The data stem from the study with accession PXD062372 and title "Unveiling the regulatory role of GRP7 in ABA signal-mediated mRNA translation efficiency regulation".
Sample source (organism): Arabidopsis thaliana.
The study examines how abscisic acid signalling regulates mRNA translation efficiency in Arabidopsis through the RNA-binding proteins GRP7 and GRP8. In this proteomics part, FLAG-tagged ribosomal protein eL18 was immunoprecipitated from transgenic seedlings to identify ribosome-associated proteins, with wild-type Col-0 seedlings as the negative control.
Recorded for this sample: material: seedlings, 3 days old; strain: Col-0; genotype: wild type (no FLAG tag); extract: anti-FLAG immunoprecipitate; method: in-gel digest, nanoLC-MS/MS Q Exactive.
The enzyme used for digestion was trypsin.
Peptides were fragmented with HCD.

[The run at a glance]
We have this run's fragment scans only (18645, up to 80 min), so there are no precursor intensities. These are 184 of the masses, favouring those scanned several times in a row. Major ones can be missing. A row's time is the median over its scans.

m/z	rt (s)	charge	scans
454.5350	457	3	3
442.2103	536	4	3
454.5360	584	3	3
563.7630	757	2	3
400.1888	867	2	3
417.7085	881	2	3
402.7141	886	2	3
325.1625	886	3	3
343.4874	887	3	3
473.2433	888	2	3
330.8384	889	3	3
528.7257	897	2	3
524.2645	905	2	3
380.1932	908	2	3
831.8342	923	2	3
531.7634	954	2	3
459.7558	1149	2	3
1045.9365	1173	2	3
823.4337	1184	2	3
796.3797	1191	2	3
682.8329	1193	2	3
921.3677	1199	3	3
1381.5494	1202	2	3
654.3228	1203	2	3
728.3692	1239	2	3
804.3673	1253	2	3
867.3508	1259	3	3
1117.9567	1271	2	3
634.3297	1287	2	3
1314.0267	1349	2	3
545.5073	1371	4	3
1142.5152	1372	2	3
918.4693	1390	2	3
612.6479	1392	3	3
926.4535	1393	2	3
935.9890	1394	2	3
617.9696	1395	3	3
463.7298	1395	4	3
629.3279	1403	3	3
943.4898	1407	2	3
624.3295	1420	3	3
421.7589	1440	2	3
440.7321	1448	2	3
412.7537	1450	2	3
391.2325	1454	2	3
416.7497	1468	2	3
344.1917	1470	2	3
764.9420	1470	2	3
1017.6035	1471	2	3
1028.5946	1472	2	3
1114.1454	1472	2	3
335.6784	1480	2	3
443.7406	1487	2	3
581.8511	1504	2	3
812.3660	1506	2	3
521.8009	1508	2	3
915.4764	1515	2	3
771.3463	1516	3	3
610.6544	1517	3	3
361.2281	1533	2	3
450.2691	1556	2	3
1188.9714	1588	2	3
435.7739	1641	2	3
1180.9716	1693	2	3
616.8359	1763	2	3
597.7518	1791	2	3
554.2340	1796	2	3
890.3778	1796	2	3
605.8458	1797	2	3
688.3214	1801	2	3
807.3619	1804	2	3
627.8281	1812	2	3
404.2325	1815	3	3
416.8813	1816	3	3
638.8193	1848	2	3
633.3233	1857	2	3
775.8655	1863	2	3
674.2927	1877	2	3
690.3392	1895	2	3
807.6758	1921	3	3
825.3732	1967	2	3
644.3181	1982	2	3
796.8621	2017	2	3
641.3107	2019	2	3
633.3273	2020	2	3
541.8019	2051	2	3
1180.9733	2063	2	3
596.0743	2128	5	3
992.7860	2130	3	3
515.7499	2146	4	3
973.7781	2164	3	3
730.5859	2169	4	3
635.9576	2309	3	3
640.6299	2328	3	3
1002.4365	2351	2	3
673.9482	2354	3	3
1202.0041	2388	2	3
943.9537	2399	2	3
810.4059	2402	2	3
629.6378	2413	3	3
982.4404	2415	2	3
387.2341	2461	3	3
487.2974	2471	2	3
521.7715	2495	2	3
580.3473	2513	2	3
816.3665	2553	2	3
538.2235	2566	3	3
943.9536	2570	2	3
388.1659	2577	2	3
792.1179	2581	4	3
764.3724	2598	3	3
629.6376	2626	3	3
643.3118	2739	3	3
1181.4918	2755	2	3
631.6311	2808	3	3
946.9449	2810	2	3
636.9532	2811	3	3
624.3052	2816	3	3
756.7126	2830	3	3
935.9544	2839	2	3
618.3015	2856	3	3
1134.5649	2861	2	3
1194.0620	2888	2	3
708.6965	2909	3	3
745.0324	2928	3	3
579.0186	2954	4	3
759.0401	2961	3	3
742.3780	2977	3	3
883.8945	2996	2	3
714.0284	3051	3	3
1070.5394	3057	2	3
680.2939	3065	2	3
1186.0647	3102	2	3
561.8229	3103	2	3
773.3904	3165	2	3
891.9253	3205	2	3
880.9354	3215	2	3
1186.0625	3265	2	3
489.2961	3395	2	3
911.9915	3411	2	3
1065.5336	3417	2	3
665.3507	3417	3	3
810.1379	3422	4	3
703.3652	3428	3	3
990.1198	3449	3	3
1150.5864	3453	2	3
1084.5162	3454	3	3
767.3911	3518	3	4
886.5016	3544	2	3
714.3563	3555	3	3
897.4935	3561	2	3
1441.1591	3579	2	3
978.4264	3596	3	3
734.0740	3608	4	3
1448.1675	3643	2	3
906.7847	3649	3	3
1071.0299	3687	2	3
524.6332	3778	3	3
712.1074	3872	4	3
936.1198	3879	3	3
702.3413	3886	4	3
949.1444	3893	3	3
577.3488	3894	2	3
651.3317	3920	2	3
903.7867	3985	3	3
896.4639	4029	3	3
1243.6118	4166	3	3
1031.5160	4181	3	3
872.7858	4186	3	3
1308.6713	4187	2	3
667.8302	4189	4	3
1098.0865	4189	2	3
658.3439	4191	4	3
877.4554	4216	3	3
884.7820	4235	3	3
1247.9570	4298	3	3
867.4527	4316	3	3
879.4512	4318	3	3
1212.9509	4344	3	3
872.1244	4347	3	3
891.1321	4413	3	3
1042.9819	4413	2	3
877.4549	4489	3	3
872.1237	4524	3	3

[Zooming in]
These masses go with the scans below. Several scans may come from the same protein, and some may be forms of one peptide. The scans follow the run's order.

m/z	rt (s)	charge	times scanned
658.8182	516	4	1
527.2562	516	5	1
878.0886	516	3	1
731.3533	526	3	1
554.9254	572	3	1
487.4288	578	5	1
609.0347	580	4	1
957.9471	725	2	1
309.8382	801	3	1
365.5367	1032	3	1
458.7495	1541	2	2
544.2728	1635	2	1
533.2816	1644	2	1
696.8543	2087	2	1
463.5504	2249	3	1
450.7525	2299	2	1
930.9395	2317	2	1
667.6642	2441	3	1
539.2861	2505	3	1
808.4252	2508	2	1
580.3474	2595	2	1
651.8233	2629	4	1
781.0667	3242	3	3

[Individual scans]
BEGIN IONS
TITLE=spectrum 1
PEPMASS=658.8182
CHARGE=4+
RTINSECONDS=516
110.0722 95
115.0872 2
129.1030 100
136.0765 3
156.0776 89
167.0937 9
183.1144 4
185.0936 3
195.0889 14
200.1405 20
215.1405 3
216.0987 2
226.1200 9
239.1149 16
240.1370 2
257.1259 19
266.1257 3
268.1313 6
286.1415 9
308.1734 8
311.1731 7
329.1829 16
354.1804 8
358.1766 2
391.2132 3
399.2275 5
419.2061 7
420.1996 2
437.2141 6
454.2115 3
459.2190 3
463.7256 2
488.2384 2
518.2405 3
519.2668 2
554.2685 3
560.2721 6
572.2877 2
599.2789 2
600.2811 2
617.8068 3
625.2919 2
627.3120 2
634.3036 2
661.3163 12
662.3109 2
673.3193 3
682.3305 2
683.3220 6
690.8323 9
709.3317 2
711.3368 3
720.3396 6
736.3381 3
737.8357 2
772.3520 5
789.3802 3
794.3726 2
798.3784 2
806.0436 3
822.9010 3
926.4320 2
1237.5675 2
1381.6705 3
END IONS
Suggested sequence: AKELGHYTHSQPQQTHQTTTTTH (confident)
Source protein: Oleosin (At2g25890, O82308)
Fragment matches:
110.0722	immonium H
136.0765	immonium Y
156.0776	y1
167.0937	internal GH-CO
183.1144	b2-NH3
195.0889	internal GH
200.1405	b2
216.0987	internal SQ
226.1200	internal QP
239.1149	y2-H2O
257.1259	y2
266.1257	internal HQ
308.1734	internal LGH
311.1731	b3-H2O
329.1829	b3
354.1804	internal QPQ
358.1766	y3
391.2132	b7-H2O++
437.2141	internal ELGH
459.2190	y4
463.7256	y8++
519.2668	b9++
554.2685	b10-NH3++
560.2721	y5
617.8068	b11-H2O++
661.3163	y6
682.3305	y12-NH3++
690.8323	y12++
772.3520	y7-NH3
789.3802	y7
798.3784	y14++
926.4320	y8

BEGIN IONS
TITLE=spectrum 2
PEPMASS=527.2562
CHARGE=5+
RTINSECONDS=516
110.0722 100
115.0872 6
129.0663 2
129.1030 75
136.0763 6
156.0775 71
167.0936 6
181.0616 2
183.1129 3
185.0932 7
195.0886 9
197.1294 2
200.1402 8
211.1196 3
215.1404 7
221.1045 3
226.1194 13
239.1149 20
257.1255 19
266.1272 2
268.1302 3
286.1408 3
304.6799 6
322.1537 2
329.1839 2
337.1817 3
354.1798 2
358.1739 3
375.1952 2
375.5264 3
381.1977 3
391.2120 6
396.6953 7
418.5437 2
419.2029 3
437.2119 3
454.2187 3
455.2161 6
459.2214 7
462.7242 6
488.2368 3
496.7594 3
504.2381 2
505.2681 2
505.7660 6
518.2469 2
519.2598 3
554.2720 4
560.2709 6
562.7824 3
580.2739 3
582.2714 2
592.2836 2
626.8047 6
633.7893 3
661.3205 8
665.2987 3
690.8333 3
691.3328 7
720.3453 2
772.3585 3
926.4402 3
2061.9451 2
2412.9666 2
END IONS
Same neutral mass as scan 1, in a different charge state and at about the same time. Shared peaks include scan 1's y1, y2, y3, y4, y5, y6, y8 and y12++.
Suggested sequence: AKELGHYTHSQPQQTHQTTTTTH (confident)
Source protein: Oleosin (At2g25890, O82308)
Fragment matches:
110.0722	immonium H
129.0663	y2++
136.0763	immonium Y
156.0775	y1
167.0936	internal GH-CO
183.1129	b2-NH3
195.0886	internal GH
200.1402	b2
226.1194	internal QP
239.1149	y2-H2O
257.1255	y2
266.1272	internal HQ
322.1537	y6-H2O++
329.1839	b3
354.1798	internal QPQ
358.1739	y3
375.5264	b10+++
459.2214	y4
519.2598	b9++
554.2720	b10-NH3++
560.2709	y5
562.7824	b10++
592.2836	internal PQQTH
626.8047	b11++
633.7893	y11-NH3++
661.3205	y6
690.8333	y12++
720.3453	internal PQQTHQ
772.3585	y7-NH3
926.4402	y8

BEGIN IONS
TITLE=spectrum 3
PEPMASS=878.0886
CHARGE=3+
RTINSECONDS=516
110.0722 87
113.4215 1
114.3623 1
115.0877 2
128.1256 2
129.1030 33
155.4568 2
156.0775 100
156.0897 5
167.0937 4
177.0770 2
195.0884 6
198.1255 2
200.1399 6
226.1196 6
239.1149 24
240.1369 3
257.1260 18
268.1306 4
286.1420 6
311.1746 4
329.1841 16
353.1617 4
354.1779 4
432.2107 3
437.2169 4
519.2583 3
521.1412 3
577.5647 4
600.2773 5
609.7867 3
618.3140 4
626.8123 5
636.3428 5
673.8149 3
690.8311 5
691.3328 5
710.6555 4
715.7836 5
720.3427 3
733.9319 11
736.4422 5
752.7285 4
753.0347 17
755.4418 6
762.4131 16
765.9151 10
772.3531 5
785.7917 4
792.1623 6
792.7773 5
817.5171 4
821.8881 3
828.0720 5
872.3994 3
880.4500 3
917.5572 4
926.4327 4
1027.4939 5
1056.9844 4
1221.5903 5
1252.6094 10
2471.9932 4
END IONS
Same neutral mass as scan 1, at another charge and at about the same time. Shared peaks include that scan's b2, b3, b9++, y1, y2, y8 and y12++.
Suggested sequence: AKELGHYTHSQPQQTHQTTTTTH (probable)
Source protein: Oleosin (At2g25890, O82308)
Fragment matches:
110.0722	immonium H
156.0775	y1
156.0897	b3-H2O++
167.0937	internal GH-CO
195.0884	internal GH
198.1255	internal QP-CO
200.1399	b2
226.1196	internal QP
239.1149	y2-H2O
257.1260	y2
311.1746	b3-H2O
329.1841	b3
354.1779	internal QPQ
432.2107	internal QTTT
437.2169	internal ELGH
519.2583	b9++
626.8123	b11++
636.3428	b6
690.8311	y12++
691.3328	y12++ iso1
720.3427	internal PQQTHQ
772.3531	y7-NH3
872.3994	parent-NH3+++
926.4327	y8
1027.4939	y9
1252.6094	b11

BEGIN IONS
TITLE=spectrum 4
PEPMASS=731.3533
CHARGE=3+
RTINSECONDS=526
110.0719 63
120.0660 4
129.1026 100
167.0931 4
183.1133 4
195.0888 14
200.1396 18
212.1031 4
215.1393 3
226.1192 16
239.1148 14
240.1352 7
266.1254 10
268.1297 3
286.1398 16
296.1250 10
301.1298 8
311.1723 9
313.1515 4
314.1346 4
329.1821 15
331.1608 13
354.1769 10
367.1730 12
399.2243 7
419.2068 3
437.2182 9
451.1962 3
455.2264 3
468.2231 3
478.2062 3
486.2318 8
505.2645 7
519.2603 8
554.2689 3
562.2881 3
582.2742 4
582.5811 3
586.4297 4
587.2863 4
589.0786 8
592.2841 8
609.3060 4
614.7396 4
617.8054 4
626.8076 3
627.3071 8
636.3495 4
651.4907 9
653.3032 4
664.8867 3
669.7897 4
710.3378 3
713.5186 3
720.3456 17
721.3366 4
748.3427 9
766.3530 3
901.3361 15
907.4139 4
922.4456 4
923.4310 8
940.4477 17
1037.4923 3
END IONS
Against scan 1, the neutral mass is about 440.21 Da lighter. The peaks in common include that scan's b2, b3 and b9++. Shifted by that mass: that scan's y5 to 120.0660 (y1 here), y8 to 486.2318 (y4 here).
Suggested sequence: AKELGHYTHSQPQQTHQTT (confident)
Source protein: Oleosin (At2g25890, O82308)
Fragment matches:
110.0719	immonium H
120.0660	y1
183.1133	b2-NH3
200.1396	b2
311.1723	b3-H2O
313.1515	internal SQP
329.1821	b3
331.1608	y3-H2O
354.1769	internal QPQ
367.1730	internal QTH
437.2182	internal ELGH
455.2264	internal PQQT
468.2231	y4-H2O
486.2318	y4
519.2603	b9++
554.2689	b10-NH3++
592.2841	internal PQQTH
617.8054	b11-H2O++
626.8076	b11++
636.3495	b6
720.3456	internal PQQTHQ
922.4456	b16++
923.4310	y8-NH3
940.4477	y8

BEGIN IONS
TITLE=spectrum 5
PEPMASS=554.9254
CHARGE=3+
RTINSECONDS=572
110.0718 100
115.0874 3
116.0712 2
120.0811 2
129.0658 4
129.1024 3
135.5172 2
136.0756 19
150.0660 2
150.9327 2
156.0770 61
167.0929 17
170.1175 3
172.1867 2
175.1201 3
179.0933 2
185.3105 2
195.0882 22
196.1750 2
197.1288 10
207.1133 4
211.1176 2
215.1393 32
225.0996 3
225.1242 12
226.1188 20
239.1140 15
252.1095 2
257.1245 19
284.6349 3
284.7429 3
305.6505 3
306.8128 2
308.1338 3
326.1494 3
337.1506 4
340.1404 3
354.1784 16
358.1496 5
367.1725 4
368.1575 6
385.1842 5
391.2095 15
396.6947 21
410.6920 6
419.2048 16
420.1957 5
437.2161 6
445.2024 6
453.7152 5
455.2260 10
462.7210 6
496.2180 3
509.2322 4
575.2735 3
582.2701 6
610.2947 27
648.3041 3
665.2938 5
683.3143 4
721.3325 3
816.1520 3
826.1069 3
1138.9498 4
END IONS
Against scan 2, this peptide measures about 969.49 Da lighter. The peaks in common include that scan's y1, y2 and y2++.
Suggested sequence: ELGHYTHSQPQQTH (probable)
Source protein: Oleosin (At2g25890, O82308)
Fragment matches:
110.0718	immonium H
129.0658	y2++
136.0756	immonium Y
156.0770	y1
167.0929	internal GH-CO
195.0882	internal GH
215.1393	a2
225.0996	internal HS
225.1242	b2-H2O
226.1188	internal QP
239.1140	y2-H2O
257.1245	y2
305.6505	y5++
354.1784	internal QPQ
358.1496	internal GHY
367.1725	y3-H2O
368.1575	y3-NH3
385.1842	y3
410.6920	b7-H2O++
419.2048	b4-H2O
437.2161	b4
455.2260	internal PQQT
496.2180	y4-NH3
582.2701	b5-H2O
610.2947	y5
683.3143	b6-H2O
721.3325	y6-NH3

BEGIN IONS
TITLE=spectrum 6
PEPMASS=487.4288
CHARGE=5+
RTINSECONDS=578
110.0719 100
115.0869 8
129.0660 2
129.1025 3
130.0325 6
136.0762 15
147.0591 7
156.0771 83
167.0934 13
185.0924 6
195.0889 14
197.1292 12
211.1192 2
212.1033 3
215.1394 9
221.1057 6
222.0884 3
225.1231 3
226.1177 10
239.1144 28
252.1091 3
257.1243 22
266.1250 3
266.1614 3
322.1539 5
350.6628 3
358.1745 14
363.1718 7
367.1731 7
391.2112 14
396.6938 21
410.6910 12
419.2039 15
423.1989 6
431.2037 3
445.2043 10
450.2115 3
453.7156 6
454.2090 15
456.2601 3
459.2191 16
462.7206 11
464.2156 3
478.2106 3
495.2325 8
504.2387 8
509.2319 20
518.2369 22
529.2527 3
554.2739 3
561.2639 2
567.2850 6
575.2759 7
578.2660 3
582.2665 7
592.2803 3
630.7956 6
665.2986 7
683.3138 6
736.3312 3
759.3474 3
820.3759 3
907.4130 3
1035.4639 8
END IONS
Against scan 1, this peptide measures about 199.14 Da lighter. The peaks in common include scan 1's y1, y2, y3 and y4.
Suggested sequence: ELGHYTHSQPQQTHQTTTTTH (probable)
Source protein: Oleosin (At2g25890, O82308)
Fragment matches:
110.0719	immonium H
129.0660	y2++
136.0762	immonium Y
156.0771	y1
167.0934	internal GH-CO
195.0889	internal GH
215.1394	a2
221.1057	y4-H2O++
225.1231	b2-H2O
226.1177	internal QP
239.1144	y2-H2O
257.1243	y2
266.1250	internal HQ
322.1539	y6-H2O++
358.1745	y3
367.1731	internal QTH
410.6910	b7-H2O++
419.2039	b4-H2O
450.2115	internal HSQP
454.2090	b8-H2O++
459.2191	y4
495.2325	internal QQTH
518.2369	b9-H2O++
578.2660	y10++
582.2665	b5-H2O
592.2803	internal PQQTH
630.7956	b11-H2O++
683.3138	b6-H2O
820.3759	b7-H2O
907.4130	b8-H2O
1035.4639	b9-H2O

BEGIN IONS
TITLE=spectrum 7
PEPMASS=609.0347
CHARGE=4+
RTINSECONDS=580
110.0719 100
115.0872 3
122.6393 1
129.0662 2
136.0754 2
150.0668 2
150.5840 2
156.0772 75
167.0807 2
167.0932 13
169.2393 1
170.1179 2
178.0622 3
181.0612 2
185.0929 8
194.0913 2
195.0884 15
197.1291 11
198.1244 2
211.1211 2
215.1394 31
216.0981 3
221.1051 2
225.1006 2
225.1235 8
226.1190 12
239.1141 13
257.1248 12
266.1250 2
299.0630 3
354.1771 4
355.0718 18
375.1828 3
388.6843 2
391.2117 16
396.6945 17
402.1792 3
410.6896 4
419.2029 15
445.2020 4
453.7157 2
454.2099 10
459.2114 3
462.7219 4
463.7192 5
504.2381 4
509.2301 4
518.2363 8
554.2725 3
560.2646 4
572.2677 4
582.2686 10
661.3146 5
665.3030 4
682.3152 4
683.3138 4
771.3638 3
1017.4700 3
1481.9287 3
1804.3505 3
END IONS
The same neutral mass as scan 6, at another charge and at about the same time. Shared peaks include scan 6's y1, y2, y2++ and y4.
Suggested sequence: ELGHYTHSQPQQTHQTTTTTH (probable)
Source protein: Oleosin (At2g25890, O82308)
Fragment matches:
110.0719	immonium H
129.0662	y2++
136.0754	immonium Y
156.0772	y1
167.0932	internal GH-CO
195.0884	internal GH
198.1244	internal QP-CO
215.1394	a2
216.0981	internal SQ
221.1051	y4-H2O++
225.1235	b2-H2O
226.1190	internal QP
239.1141	y2-H2O
257.1248	y2
266.1250	internal HQ
354.1771	internal QPQ
402.1792	internal HYT
410.6896	b7-H2O++
419.2029	b4-H2O
454.2099	b8-H2O++
459.2114	y4
463.7192	y8++
518.2363	b9-H2O++
560.2646	y5
582.2686	b5-H2O
661.3146	y6
682.3152	y12-NH3++
683.3138	b6-H2O
771.3638	y7-H2O

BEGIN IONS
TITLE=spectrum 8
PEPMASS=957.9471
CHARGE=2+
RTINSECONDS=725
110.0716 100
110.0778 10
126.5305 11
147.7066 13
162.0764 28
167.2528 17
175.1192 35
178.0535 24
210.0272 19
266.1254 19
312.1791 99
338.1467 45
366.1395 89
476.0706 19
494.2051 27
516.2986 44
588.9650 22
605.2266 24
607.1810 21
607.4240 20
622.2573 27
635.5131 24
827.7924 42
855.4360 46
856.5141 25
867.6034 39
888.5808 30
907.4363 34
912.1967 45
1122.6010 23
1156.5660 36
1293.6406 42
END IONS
Suggested sequence: (+42.01)-ADHQQHQQQQQPIMR (probable)
Source protein: Oleosin (At2g25890, O82308)
Fragment matches:
110.0716	immonium H
175.1192	y1
266.1254	internal HQ
338.1467	a3
366.1395	b3
494.2051	b4
516.2986	y4
605.2266	b5-NH3
622.2573	b5
1156.5660	y9
1293.6406	y10

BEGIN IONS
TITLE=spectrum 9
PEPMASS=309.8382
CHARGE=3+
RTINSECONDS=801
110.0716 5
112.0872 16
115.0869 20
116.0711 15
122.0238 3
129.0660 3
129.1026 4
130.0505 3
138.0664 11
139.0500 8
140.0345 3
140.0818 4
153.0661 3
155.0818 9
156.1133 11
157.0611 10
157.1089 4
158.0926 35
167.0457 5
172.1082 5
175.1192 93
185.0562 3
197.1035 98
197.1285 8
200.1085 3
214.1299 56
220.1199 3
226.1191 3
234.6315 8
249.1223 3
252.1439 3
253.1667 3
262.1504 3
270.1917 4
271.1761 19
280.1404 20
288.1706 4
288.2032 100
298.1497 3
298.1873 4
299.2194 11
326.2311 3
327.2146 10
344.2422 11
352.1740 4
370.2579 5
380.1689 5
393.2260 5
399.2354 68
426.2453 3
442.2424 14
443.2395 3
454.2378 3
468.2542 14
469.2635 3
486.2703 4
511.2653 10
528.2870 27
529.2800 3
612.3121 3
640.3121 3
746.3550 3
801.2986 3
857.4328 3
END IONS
Suggested sequence: GRLDSE(-18.01)LR (likely); GRLDS(-18.01)ELR (unlikely)
The doubt is over which residue is modified.
Source protein: Keratin, type II cytoskeletal 5 (KRT5, P13647, Homo sapiens) (or a close relative), a common contaminant
Fragment matches (best match):
112.0872	immonium R-NH3
157.1089	y1-H2O
158.0926	y1-NH3
175.1192	y1
197.1035	b2-NH3
214.1299	b2
234.6315	y4-H2O++
270.1917	y2-H2O
271.1761	y2-NH3
288.2032	y2
299.2194	a3
327.2146	b3
399.2354	y3
442.2424	b4
468.2542	y4-H2O
486.2703	y4
511.2653	b5-H2O
529.2800	b5
612.3121	a6
640.3121	b6

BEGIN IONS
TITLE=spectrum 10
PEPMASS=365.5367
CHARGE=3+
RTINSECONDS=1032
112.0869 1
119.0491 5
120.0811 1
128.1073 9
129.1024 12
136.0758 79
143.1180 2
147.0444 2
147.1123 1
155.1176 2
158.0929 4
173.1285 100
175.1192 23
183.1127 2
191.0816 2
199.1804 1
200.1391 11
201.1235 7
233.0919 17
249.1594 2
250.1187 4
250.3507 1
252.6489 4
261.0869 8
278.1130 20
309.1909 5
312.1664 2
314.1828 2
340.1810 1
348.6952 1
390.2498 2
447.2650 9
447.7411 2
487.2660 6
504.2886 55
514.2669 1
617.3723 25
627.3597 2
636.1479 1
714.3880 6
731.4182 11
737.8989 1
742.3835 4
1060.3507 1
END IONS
Suggested sequence: SLYNLGGSKR (confident)
Source protein: Keratin, type II cytoskeletal 5 (KRT5, P13647, Homo sapiens) (or a close relative), a common contaminant
Fragment matches:
112.0869	immonium R-NH3
136.0758	immonium Y
158.0929	y1-NH3
173.1285	a2
175.1192	y1
183.1127	b2-H2O
201.1235	b2
250.1187	internal YN-CO
252.6489	y5++
278.1130	internal YN
309.1909	y6++
390.2498	y3
447.2650	y4
447.7411	y8++
487.2660	y5-NH3
504.2886	y5
617.3723	y6
714.3880	y7-NH3
731.4182	y7

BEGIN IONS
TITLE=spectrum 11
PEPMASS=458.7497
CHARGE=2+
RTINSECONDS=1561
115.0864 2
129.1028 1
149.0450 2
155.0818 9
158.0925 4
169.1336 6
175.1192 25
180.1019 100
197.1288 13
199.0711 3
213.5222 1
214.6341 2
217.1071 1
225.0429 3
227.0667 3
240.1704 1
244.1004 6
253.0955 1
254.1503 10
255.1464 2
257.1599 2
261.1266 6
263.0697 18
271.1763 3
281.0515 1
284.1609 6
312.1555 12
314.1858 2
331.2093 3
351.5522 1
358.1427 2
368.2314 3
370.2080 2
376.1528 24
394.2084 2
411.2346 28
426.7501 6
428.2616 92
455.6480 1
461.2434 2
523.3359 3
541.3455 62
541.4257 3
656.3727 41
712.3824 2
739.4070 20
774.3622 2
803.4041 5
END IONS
Suggested sequence: IM(+15.99)DIPGVR (confident)
Source protein: 11-beta-hydroxysteroid dehydrogenase 1A (HSD1, P0DKC5)
Fragment matches:
155.0818	internal PG
158.0925	y1-NH3
175.1192	y1
197.1288	b2-CH4SO
214.6341	y4++
254.1503	internal PGV
257.1599	y2-NH3
261.1266	b2
263.0697	internal M(+15.99)D
271.1763	y5++
312.1555	b3-CH4SO
314.1858	y3-NH3
331.2093	y3
358.1427	b3-H2O
376.1528	b3
411.2346	y4-NH3
426.7501	parent-CH4SO++
428.2616	y4
541.3455	y5
656.3727	y6
739.4070	y7-CH4SO
803.4041	y7

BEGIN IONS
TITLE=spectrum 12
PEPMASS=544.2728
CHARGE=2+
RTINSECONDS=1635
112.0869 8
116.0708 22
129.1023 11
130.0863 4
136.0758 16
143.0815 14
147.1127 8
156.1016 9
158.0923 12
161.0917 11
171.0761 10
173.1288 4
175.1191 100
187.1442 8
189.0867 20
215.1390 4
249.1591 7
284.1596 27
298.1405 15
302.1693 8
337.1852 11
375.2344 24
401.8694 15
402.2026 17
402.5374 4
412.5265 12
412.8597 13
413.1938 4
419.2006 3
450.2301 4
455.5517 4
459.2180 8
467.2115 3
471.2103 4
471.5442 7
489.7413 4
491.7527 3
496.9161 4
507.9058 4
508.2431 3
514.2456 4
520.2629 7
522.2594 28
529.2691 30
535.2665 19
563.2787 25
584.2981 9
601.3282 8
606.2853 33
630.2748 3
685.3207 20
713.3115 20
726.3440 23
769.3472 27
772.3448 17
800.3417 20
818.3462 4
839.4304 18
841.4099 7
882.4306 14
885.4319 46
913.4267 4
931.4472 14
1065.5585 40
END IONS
Suggested sequence: STLYPESIR plus a sodium ion in place of a proton (+21.982 Da), site not determined (probable)
Source protein: 11-beta-hydroxysteroid dehydrogenase 1A (HSD1, P0DKC5)
Fragment matches:
112.0869	immonium R-NH3
136.0758	immonium Y
158.0923	y1-NH3
161.0917	a2
171.0761	b2-H2O
175.1191	y1
187.1442	internal TL-CO
189.0867	b2
215.1390	internal TL
284.1596	b3-H2O
302.1693	b3
375.2344	y3
450.2301	y7++
491.7527	y8-H2O++
508.2431	y4-H2O
535.2665	parent-H2O++
606.2853	y5-NH3
685.3207	a6
713.3115	b6
769.3472	y6-NH3
772.3448	a7
800.3417	b7
882.4306	y7-NH3
885.4319	a8
913.4267	b8

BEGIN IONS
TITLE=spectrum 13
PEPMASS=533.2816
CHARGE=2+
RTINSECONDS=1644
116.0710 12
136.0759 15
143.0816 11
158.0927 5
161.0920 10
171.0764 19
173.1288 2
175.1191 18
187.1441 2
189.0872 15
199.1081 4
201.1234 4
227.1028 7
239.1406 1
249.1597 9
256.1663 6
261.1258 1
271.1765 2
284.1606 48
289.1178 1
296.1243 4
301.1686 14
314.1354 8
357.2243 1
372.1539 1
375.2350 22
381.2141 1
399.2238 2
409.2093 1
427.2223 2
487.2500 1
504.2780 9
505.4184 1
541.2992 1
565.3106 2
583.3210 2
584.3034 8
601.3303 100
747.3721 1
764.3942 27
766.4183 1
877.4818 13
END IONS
Compared with scan 12, the neutral mass is about 21.98 Da lighter. Recurring here: scan 12's b2, y1 and y3.
Suggested sequence: STLYPESIR (confident)
Source protein: 11-beta-hydroxysteroid dehydrogenase 1A (HSD1, P0DKC5)
Fragment matches:
136.0759	immonium Y
158.0927	y1-NH3
161.0920	a2
171.0764	b2-H2O
173.1288	internal SI-CO
175.1191	y1
189.0872	b2
199.1081	internal PE-CO
201.1234	internal SI
227.1028	internal PE
261.1258	internal YP
271.1765	y2-NH3
284.1606	b3-H2O
296.1243	internal PES-H2O
301.1686	y5++
314.1354	internal PES
357.2243	y3-H2O
375.2350	y3
427.2223	internal PESI
487.2500	y4-NH3
504.2780	y4
583.3210	y5-H2O
584.3034	y5-NH3
601.3303	y5
747.3721	y6-NH3
764.3942	y6
877.4818	y7

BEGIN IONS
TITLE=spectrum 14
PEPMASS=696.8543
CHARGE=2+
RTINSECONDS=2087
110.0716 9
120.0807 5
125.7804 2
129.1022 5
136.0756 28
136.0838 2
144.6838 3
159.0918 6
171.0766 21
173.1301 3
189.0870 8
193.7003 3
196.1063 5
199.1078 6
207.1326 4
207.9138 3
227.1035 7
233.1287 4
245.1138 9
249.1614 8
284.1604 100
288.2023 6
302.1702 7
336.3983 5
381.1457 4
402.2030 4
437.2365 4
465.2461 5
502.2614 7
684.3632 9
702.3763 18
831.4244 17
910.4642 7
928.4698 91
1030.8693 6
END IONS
Compared with scan 13, the neutral mass is about 327.15 Da heavier. Recurring here: scan 13's b2. Moved by the same mass: that scan's y1 to 502.2614 (y4 here), y3 to 702.3763 (y6 here), y4 to 831.4244 (y7 here), y5 to 928.4698 (y8 here).
Suggested sequence: STLYPESIRTPE (confident)
Source protein: 11-beta-hydroxysteroid dehydrogenase 1A (HSD1, P0DKC5)
Fragment matches:
136.0756	immonium Y
171.0766	b2-H2O
189.0870	b2
199.1078	internal TP
227.1035	y2-H2O
245.1138	y2
284.1604	b3-H2O
302.1702	b3
502.2614	y4
684.3632	y6-H2O
702.3763	y6
831.4244	y7
910.4642	y8-H2O
928.4698	y8

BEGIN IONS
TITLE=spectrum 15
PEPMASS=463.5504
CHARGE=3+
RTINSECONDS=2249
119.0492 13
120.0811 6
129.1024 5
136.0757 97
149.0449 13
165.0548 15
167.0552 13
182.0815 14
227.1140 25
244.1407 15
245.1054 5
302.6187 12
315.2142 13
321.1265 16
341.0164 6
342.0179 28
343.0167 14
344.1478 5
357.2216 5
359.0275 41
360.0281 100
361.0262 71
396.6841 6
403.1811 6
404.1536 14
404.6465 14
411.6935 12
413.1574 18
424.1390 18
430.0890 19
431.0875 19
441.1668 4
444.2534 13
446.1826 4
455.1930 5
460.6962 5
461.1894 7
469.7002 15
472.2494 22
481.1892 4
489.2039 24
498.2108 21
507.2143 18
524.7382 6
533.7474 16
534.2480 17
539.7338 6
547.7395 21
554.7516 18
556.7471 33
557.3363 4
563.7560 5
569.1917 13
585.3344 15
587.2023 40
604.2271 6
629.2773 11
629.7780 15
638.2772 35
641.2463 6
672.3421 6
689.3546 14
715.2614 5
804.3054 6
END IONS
Suggested sequence: no peptide assigned

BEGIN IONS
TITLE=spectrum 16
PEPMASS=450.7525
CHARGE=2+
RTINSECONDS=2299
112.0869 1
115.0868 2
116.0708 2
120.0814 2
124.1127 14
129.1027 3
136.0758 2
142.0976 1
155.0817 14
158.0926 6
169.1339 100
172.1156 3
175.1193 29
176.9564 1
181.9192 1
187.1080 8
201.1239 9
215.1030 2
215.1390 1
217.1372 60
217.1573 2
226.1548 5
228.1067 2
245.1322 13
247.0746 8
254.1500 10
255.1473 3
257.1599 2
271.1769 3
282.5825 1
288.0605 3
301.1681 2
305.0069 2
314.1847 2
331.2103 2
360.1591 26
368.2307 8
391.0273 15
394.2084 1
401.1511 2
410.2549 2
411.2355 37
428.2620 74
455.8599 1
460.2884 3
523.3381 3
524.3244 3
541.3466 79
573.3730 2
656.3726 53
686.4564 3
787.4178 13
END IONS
Against scan 11, this peptide measures about 15.99 Da lighter. Shared peaks include that scan's y1, y3, y4, y5, y5++ and y6. Moved by the same mass: scan 11's b2 to 245.1322, b3 to 360.1591, y7 to 787.4178.
Suggested sequence: IMDIPGVR (confident)
Source protein: 11-beta-hydroxysteroid dehydrogenase 1A (HSD1, P0DKC5)
Fragment matches:
112.0869	immonium R-NH3
155.0817	internal PG
158.0926	y1-NH3
175.1193	y1
217.1372	a2
245.1322	b2
247.0746	internal MD
254.1500	internal PGV
257.1599	y2-NH3
271.1769	y5++
314.1847	y3-NH3
331.2103	y3
360.1591	b3
394.2084	y7++
410.2549	y4-H2O
411.2355	y4-NH3
428.2620	y4
524.3244	y5-NH3
541.3466	y5
656.3726	y6
787.4178	y7

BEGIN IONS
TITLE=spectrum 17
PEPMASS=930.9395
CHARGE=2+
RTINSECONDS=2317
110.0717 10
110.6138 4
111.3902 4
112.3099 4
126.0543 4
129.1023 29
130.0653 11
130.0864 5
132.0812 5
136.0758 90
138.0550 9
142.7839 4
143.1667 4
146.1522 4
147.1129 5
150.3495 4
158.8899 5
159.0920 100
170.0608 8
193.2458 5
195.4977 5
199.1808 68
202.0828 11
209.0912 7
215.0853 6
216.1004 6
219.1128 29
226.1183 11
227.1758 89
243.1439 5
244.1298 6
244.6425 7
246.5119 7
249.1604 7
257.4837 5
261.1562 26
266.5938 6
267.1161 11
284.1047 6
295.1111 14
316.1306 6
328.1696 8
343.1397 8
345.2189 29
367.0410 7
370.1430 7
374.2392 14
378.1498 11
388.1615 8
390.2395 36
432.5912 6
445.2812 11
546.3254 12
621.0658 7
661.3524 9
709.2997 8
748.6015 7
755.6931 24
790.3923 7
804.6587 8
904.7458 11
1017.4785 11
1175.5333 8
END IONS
Suggested sequence: LLYMTGTGM(+15.99)SEDTALNK (likely); LLYM(+15.99)TGTGMSEDTALNK (unlikely)
The doubt is over which residue is modified.
Source protein: 11-beta-hydroxysteroid dehydrogenase 1A (HSD1, P0DKC5)
Fragment matches (best match):
129.1023	y1-H2O
130.0864	y1-NH3
136.0758	immonium Y
147.1129	y1
199.1808	a2
216.1004	internal GTG
227.1758	b2
243.1439	y2-H2O
244.1298	y2-NH3
261.1562	y2
267.1161	internal YM-CO
295.1111	internal YM
374.2392	y3
390.2395	b3
445.2812	y4
546.3254	y5
661.3524	y6
790.3923	y7

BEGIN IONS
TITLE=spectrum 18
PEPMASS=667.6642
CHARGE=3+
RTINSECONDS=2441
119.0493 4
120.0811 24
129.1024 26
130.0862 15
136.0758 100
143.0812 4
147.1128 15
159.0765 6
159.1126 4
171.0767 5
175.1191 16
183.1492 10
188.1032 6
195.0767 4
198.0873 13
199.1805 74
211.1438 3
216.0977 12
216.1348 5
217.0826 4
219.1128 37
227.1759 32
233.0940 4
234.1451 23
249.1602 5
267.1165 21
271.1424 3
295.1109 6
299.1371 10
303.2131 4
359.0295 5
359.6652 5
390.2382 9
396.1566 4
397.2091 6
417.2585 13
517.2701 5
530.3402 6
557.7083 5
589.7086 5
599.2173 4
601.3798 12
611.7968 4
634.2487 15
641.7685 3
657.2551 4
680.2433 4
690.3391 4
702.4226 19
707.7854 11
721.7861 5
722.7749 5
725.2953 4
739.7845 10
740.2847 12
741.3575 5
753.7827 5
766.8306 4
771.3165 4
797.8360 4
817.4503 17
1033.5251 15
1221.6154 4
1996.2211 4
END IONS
Suggested sequence: LLYMTGTGMSEDTALNKR (confident)
Source protein: 11-beta-hydroxysteroid dehydrogenase 1A (HSD1, P0DKC5)
Fragment matches:
136.0758	immonium Y
159.0765	internal TG
175.1191	y1
198.0873	internal GTG-H2O
199.1805	a2
216.0977	internal GTG
217.0826	internal SE
227.1759	b2
233.0940	internal MT
267.1165	internal YM-CO
295.1109	internal YM
303.2131	y2
390.2382	b3
396.1566	internal YMT
417.2585	y3
517.2701	y9++
530.3402	y4
601.3798	y5
690.3391	y13++
702.4226	y6
817.4503	y7
1033.5251	y9

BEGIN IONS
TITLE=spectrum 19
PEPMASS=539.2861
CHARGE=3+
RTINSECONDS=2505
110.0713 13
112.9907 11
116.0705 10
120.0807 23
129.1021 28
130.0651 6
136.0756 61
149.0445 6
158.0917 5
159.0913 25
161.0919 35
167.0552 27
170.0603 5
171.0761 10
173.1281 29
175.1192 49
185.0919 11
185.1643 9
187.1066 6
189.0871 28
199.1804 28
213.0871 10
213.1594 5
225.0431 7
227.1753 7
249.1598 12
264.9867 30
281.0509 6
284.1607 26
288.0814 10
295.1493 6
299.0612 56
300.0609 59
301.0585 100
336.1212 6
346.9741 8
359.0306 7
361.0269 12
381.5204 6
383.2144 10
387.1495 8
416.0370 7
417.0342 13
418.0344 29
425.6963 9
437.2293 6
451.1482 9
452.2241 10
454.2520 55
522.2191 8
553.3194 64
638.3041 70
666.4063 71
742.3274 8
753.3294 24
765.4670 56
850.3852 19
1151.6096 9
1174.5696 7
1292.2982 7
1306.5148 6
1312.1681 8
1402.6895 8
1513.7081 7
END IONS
Suggested sequence: TSLYGDDVVIVAAHR (confident)
Source protein: 3-ketoacyl-CoA thiolase 2, peroxisomal (PED1, Q56WD9)
Fragment matches:
110.0713	immonium H
136.0756	immonium Y
158.0917	y1-NH3
161.0919	a2
171.0761	b2-H2O
175.1192	y1
189.0871	b2
284.1607	b3-H2O
288.0814	internal GDD
295.1493	y2-NH3
336.1212	internal YGD
383.2144	y3
387.1495	internal GDDV
437.2293	y4-NH3
451.1482	internal YGDD
454.2520	y4
553.3194	y5
666.4063	y6
765.4670	y7
1151.6096	y11

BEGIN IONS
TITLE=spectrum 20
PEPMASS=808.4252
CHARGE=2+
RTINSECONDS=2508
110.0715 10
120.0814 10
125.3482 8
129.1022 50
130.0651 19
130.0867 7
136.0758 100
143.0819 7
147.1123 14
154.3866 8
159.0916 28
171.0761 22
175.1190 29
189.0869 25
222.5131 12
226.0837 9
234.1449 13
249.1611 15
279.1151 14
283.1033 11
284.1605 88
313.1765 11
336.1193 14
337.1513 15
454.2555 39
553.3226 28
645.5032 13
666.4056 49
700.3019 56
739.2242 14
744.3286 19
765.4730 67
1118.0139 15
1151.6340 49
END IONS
The same neutral mass as scan 19, in a different charge state and at about the same time. The peaks in common include that scan's b2, y1, y4, y5, y6, y7 and y11.
Suggested sequence: TSLYGDDVVIVAAHR (confident)
Source protein: 3-ketoacyl-CoA thiolase 2, peroxisomal (PED1, Q56WD9)
Fragment matches:
110.0715	immonium H
136.0758	immonium Y
143.0819	internal AA
171.0761	b2-H2O
175.1190	y1
189.0869	b2
284.1605	b3-H2O
336.1193	internal YGD
454.2555	y4
553.3226	y5
666.4056	y6
765.4730	y7
1151.6340	y11

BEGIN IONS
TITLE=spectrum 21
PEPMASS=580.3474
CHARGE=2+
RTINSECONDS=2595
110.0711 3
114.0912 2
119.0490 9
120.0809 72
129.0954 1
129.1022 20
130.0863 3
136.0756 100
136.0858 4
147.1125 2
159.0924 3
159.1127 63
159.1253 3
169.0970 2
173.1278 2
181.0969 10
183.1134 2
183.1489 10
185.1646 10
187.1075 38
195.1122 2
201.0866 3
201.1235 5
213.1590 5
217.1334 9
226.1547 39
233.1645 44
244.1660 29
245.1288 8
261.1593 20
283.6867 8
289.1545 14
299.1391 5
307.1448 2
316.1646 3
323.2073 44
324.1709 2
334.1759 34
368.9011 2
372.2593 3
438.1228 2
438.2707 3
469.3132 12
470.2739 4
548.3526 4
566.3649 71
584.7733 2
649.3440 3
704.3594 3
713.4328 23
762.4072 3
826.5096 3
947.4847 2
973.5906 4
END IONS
Suggested sequence: no peptide assigned

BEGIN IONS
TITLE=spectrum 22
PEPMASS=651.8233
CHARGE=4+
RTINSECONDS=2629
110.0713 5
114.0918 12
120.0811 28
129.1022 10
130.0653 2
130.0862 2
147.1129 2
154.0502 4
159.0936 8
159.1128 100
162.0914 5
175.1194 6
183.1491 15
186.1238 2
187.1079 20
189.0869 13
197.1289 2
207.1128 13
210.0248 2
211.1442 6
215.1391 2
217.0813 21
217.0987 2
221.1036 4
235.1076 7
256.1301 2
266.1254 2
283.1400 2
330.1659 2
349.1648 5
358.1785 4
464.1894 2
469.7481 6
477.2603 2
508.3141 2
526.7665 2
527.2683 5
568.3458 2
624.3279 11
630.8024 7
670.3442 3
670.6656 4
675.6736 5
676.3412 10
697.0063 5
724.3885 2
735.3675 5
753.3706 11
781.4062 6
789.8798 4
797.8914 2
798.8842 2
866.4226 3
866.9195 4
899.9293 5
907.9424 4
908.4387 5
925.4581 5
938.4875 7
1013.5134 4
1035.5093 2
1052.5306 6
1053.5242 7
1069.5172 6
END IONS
Suggested sequence: SVSELPIM(+15.99)HQDWLNGKEFKC(+71.04)R (probable)
Fragment matches:
110.0713	immonium H
120.0811	immonium F
159.0936	immonium W
159.1128	a2
175.1194	y1
183.1491	internal LP-CO
186.1238	internal GK
187.1079	b2
189.0869	internal SE-CO
211.1442	internal LP
217.0813	internal SE
256.1301	b3-H2O
266.1254	internal HQ
330.1659	internal SEL
349.1648	y2
358.1785	internal PIM(+15.99)
469.7481	y7++
477.2603	y3
526.7665	y8++
624.3279	y4
697.0063	y16+++
735.3675	y5-H2O
753.3706	y5
797.8914	y12++
866.4226	y13++
866.9195	y13++ iso1
938.4875	y7
1035.5093	y8-NH3
1052.5306	y8

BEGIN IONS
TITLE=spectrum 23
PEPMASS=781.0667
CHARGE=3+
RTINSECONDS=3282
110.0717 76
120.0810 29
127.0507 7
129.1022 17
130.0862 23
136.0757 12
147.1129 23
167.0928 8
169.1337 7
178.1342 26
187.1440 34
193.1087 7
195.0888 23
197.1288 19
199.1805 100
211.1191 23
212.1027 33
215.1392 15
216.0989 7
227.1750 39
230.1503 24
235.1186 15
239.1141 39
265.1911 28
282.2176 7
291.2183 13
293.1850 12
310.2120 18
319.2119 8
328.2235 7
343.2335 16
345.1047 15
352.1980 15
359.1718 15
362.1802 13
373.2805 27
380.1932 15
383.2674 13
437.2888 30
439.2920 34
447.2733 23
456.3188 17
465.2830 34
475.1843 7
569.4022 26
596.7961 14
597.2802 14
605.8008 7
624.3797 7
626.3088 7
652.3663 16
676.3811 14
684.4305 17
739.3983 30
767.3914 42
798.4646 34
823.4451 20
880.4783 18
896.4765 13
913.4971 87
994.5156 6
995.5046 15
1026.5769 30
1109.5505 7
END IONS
Suggested sequence: no peptide assigned

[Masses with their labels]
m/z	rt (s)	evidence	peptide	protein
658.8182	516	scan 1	AKELGHYTHSQPQQTHQTTTTTH	Oleosin (O82308)
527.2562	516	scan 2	AKELGHYTHSQPQQTHQTTTTTH	Oleosin (O82308)
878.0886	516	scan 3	AKELGHYTHSQPQQTHQTTTTTH	Oleosin (O82308)
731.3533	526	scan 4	AKELGHYTHSQPQQTHQTT	Oleosin (O82308)
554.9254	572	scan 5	ELGHYTHSQPQQTH	Oleosin (O82308)
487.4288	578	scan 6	ELGHYTHSQPQQTHQTTTTTH	Oleosin (O82308)
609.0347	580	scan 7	ELGHYTHSQPQQTHQTTTTTH	Oleosin (O82308)
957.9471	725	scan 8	(+42.01)-ADHQQHQQQQQPIMR	Oleosin (O82308)
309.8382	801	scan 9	GRLDSE(-18.01)LR (site uncertain)	KRT5 of Homo sapiens (or a close relative), a contaminant
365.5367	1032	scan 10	SLYNLGGSKR	KRT5 of Homo sapiens (or a close relative), a contaminant
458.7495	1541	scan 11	IM(+15.99)DIPGVR	HSD1
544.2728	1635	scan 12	STLYPESIR and a sodium ion in place of a proton (+21.982 Da), position not fixed by the fragments	HSD1
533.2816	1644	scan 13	STLYPESIR	HSD1
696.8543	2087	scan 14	STLYPESIRTPE	HSD1
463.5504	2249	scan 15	unlabelled	-
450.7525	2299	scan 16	IMDIPGVR	HSD1
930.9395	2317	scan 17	LLYMTGTGM(+15.99)SEDTALNK (site uncertain)	HSD1
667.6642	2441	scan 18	LLYMTGTGMSEDTALNKR	HSD1
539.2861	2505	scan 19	TSLYGDDVVIVAAHR	PED1
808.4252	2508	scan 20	TSLYGDDVVIVAAHR	PED1
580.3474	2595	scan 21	unlabelled	-
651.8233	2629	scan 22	SVSELPIM(+15.99)HQDWLNGKEFKC(+71.04)R	-
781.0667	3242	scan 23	unlabelled	-

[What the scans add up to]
- Scans 1, 2, 3, 4, 5, 6, 7 and 8: 5 peptides of Oleosin (At2g25890, O82308). These scans cover residues 27-41 and 152-174 of its 174 residues.
- Scans 9 and 10: 2 peptides of Keratin, type II cytoskeletal 5 (KRT5, P13647, Homo sapiens), a common contaminant. These scans cover residues 64-73 and 238-245 of its 590 residues.
- Scans 11, 12, 13, 14, 16, 17 and 18: 5 peptides of 11-beta-hydroxysteroid dehydrogenase 1A (HSD1, P0DKC5). These scans cover residues 308-345 of its 349 residues.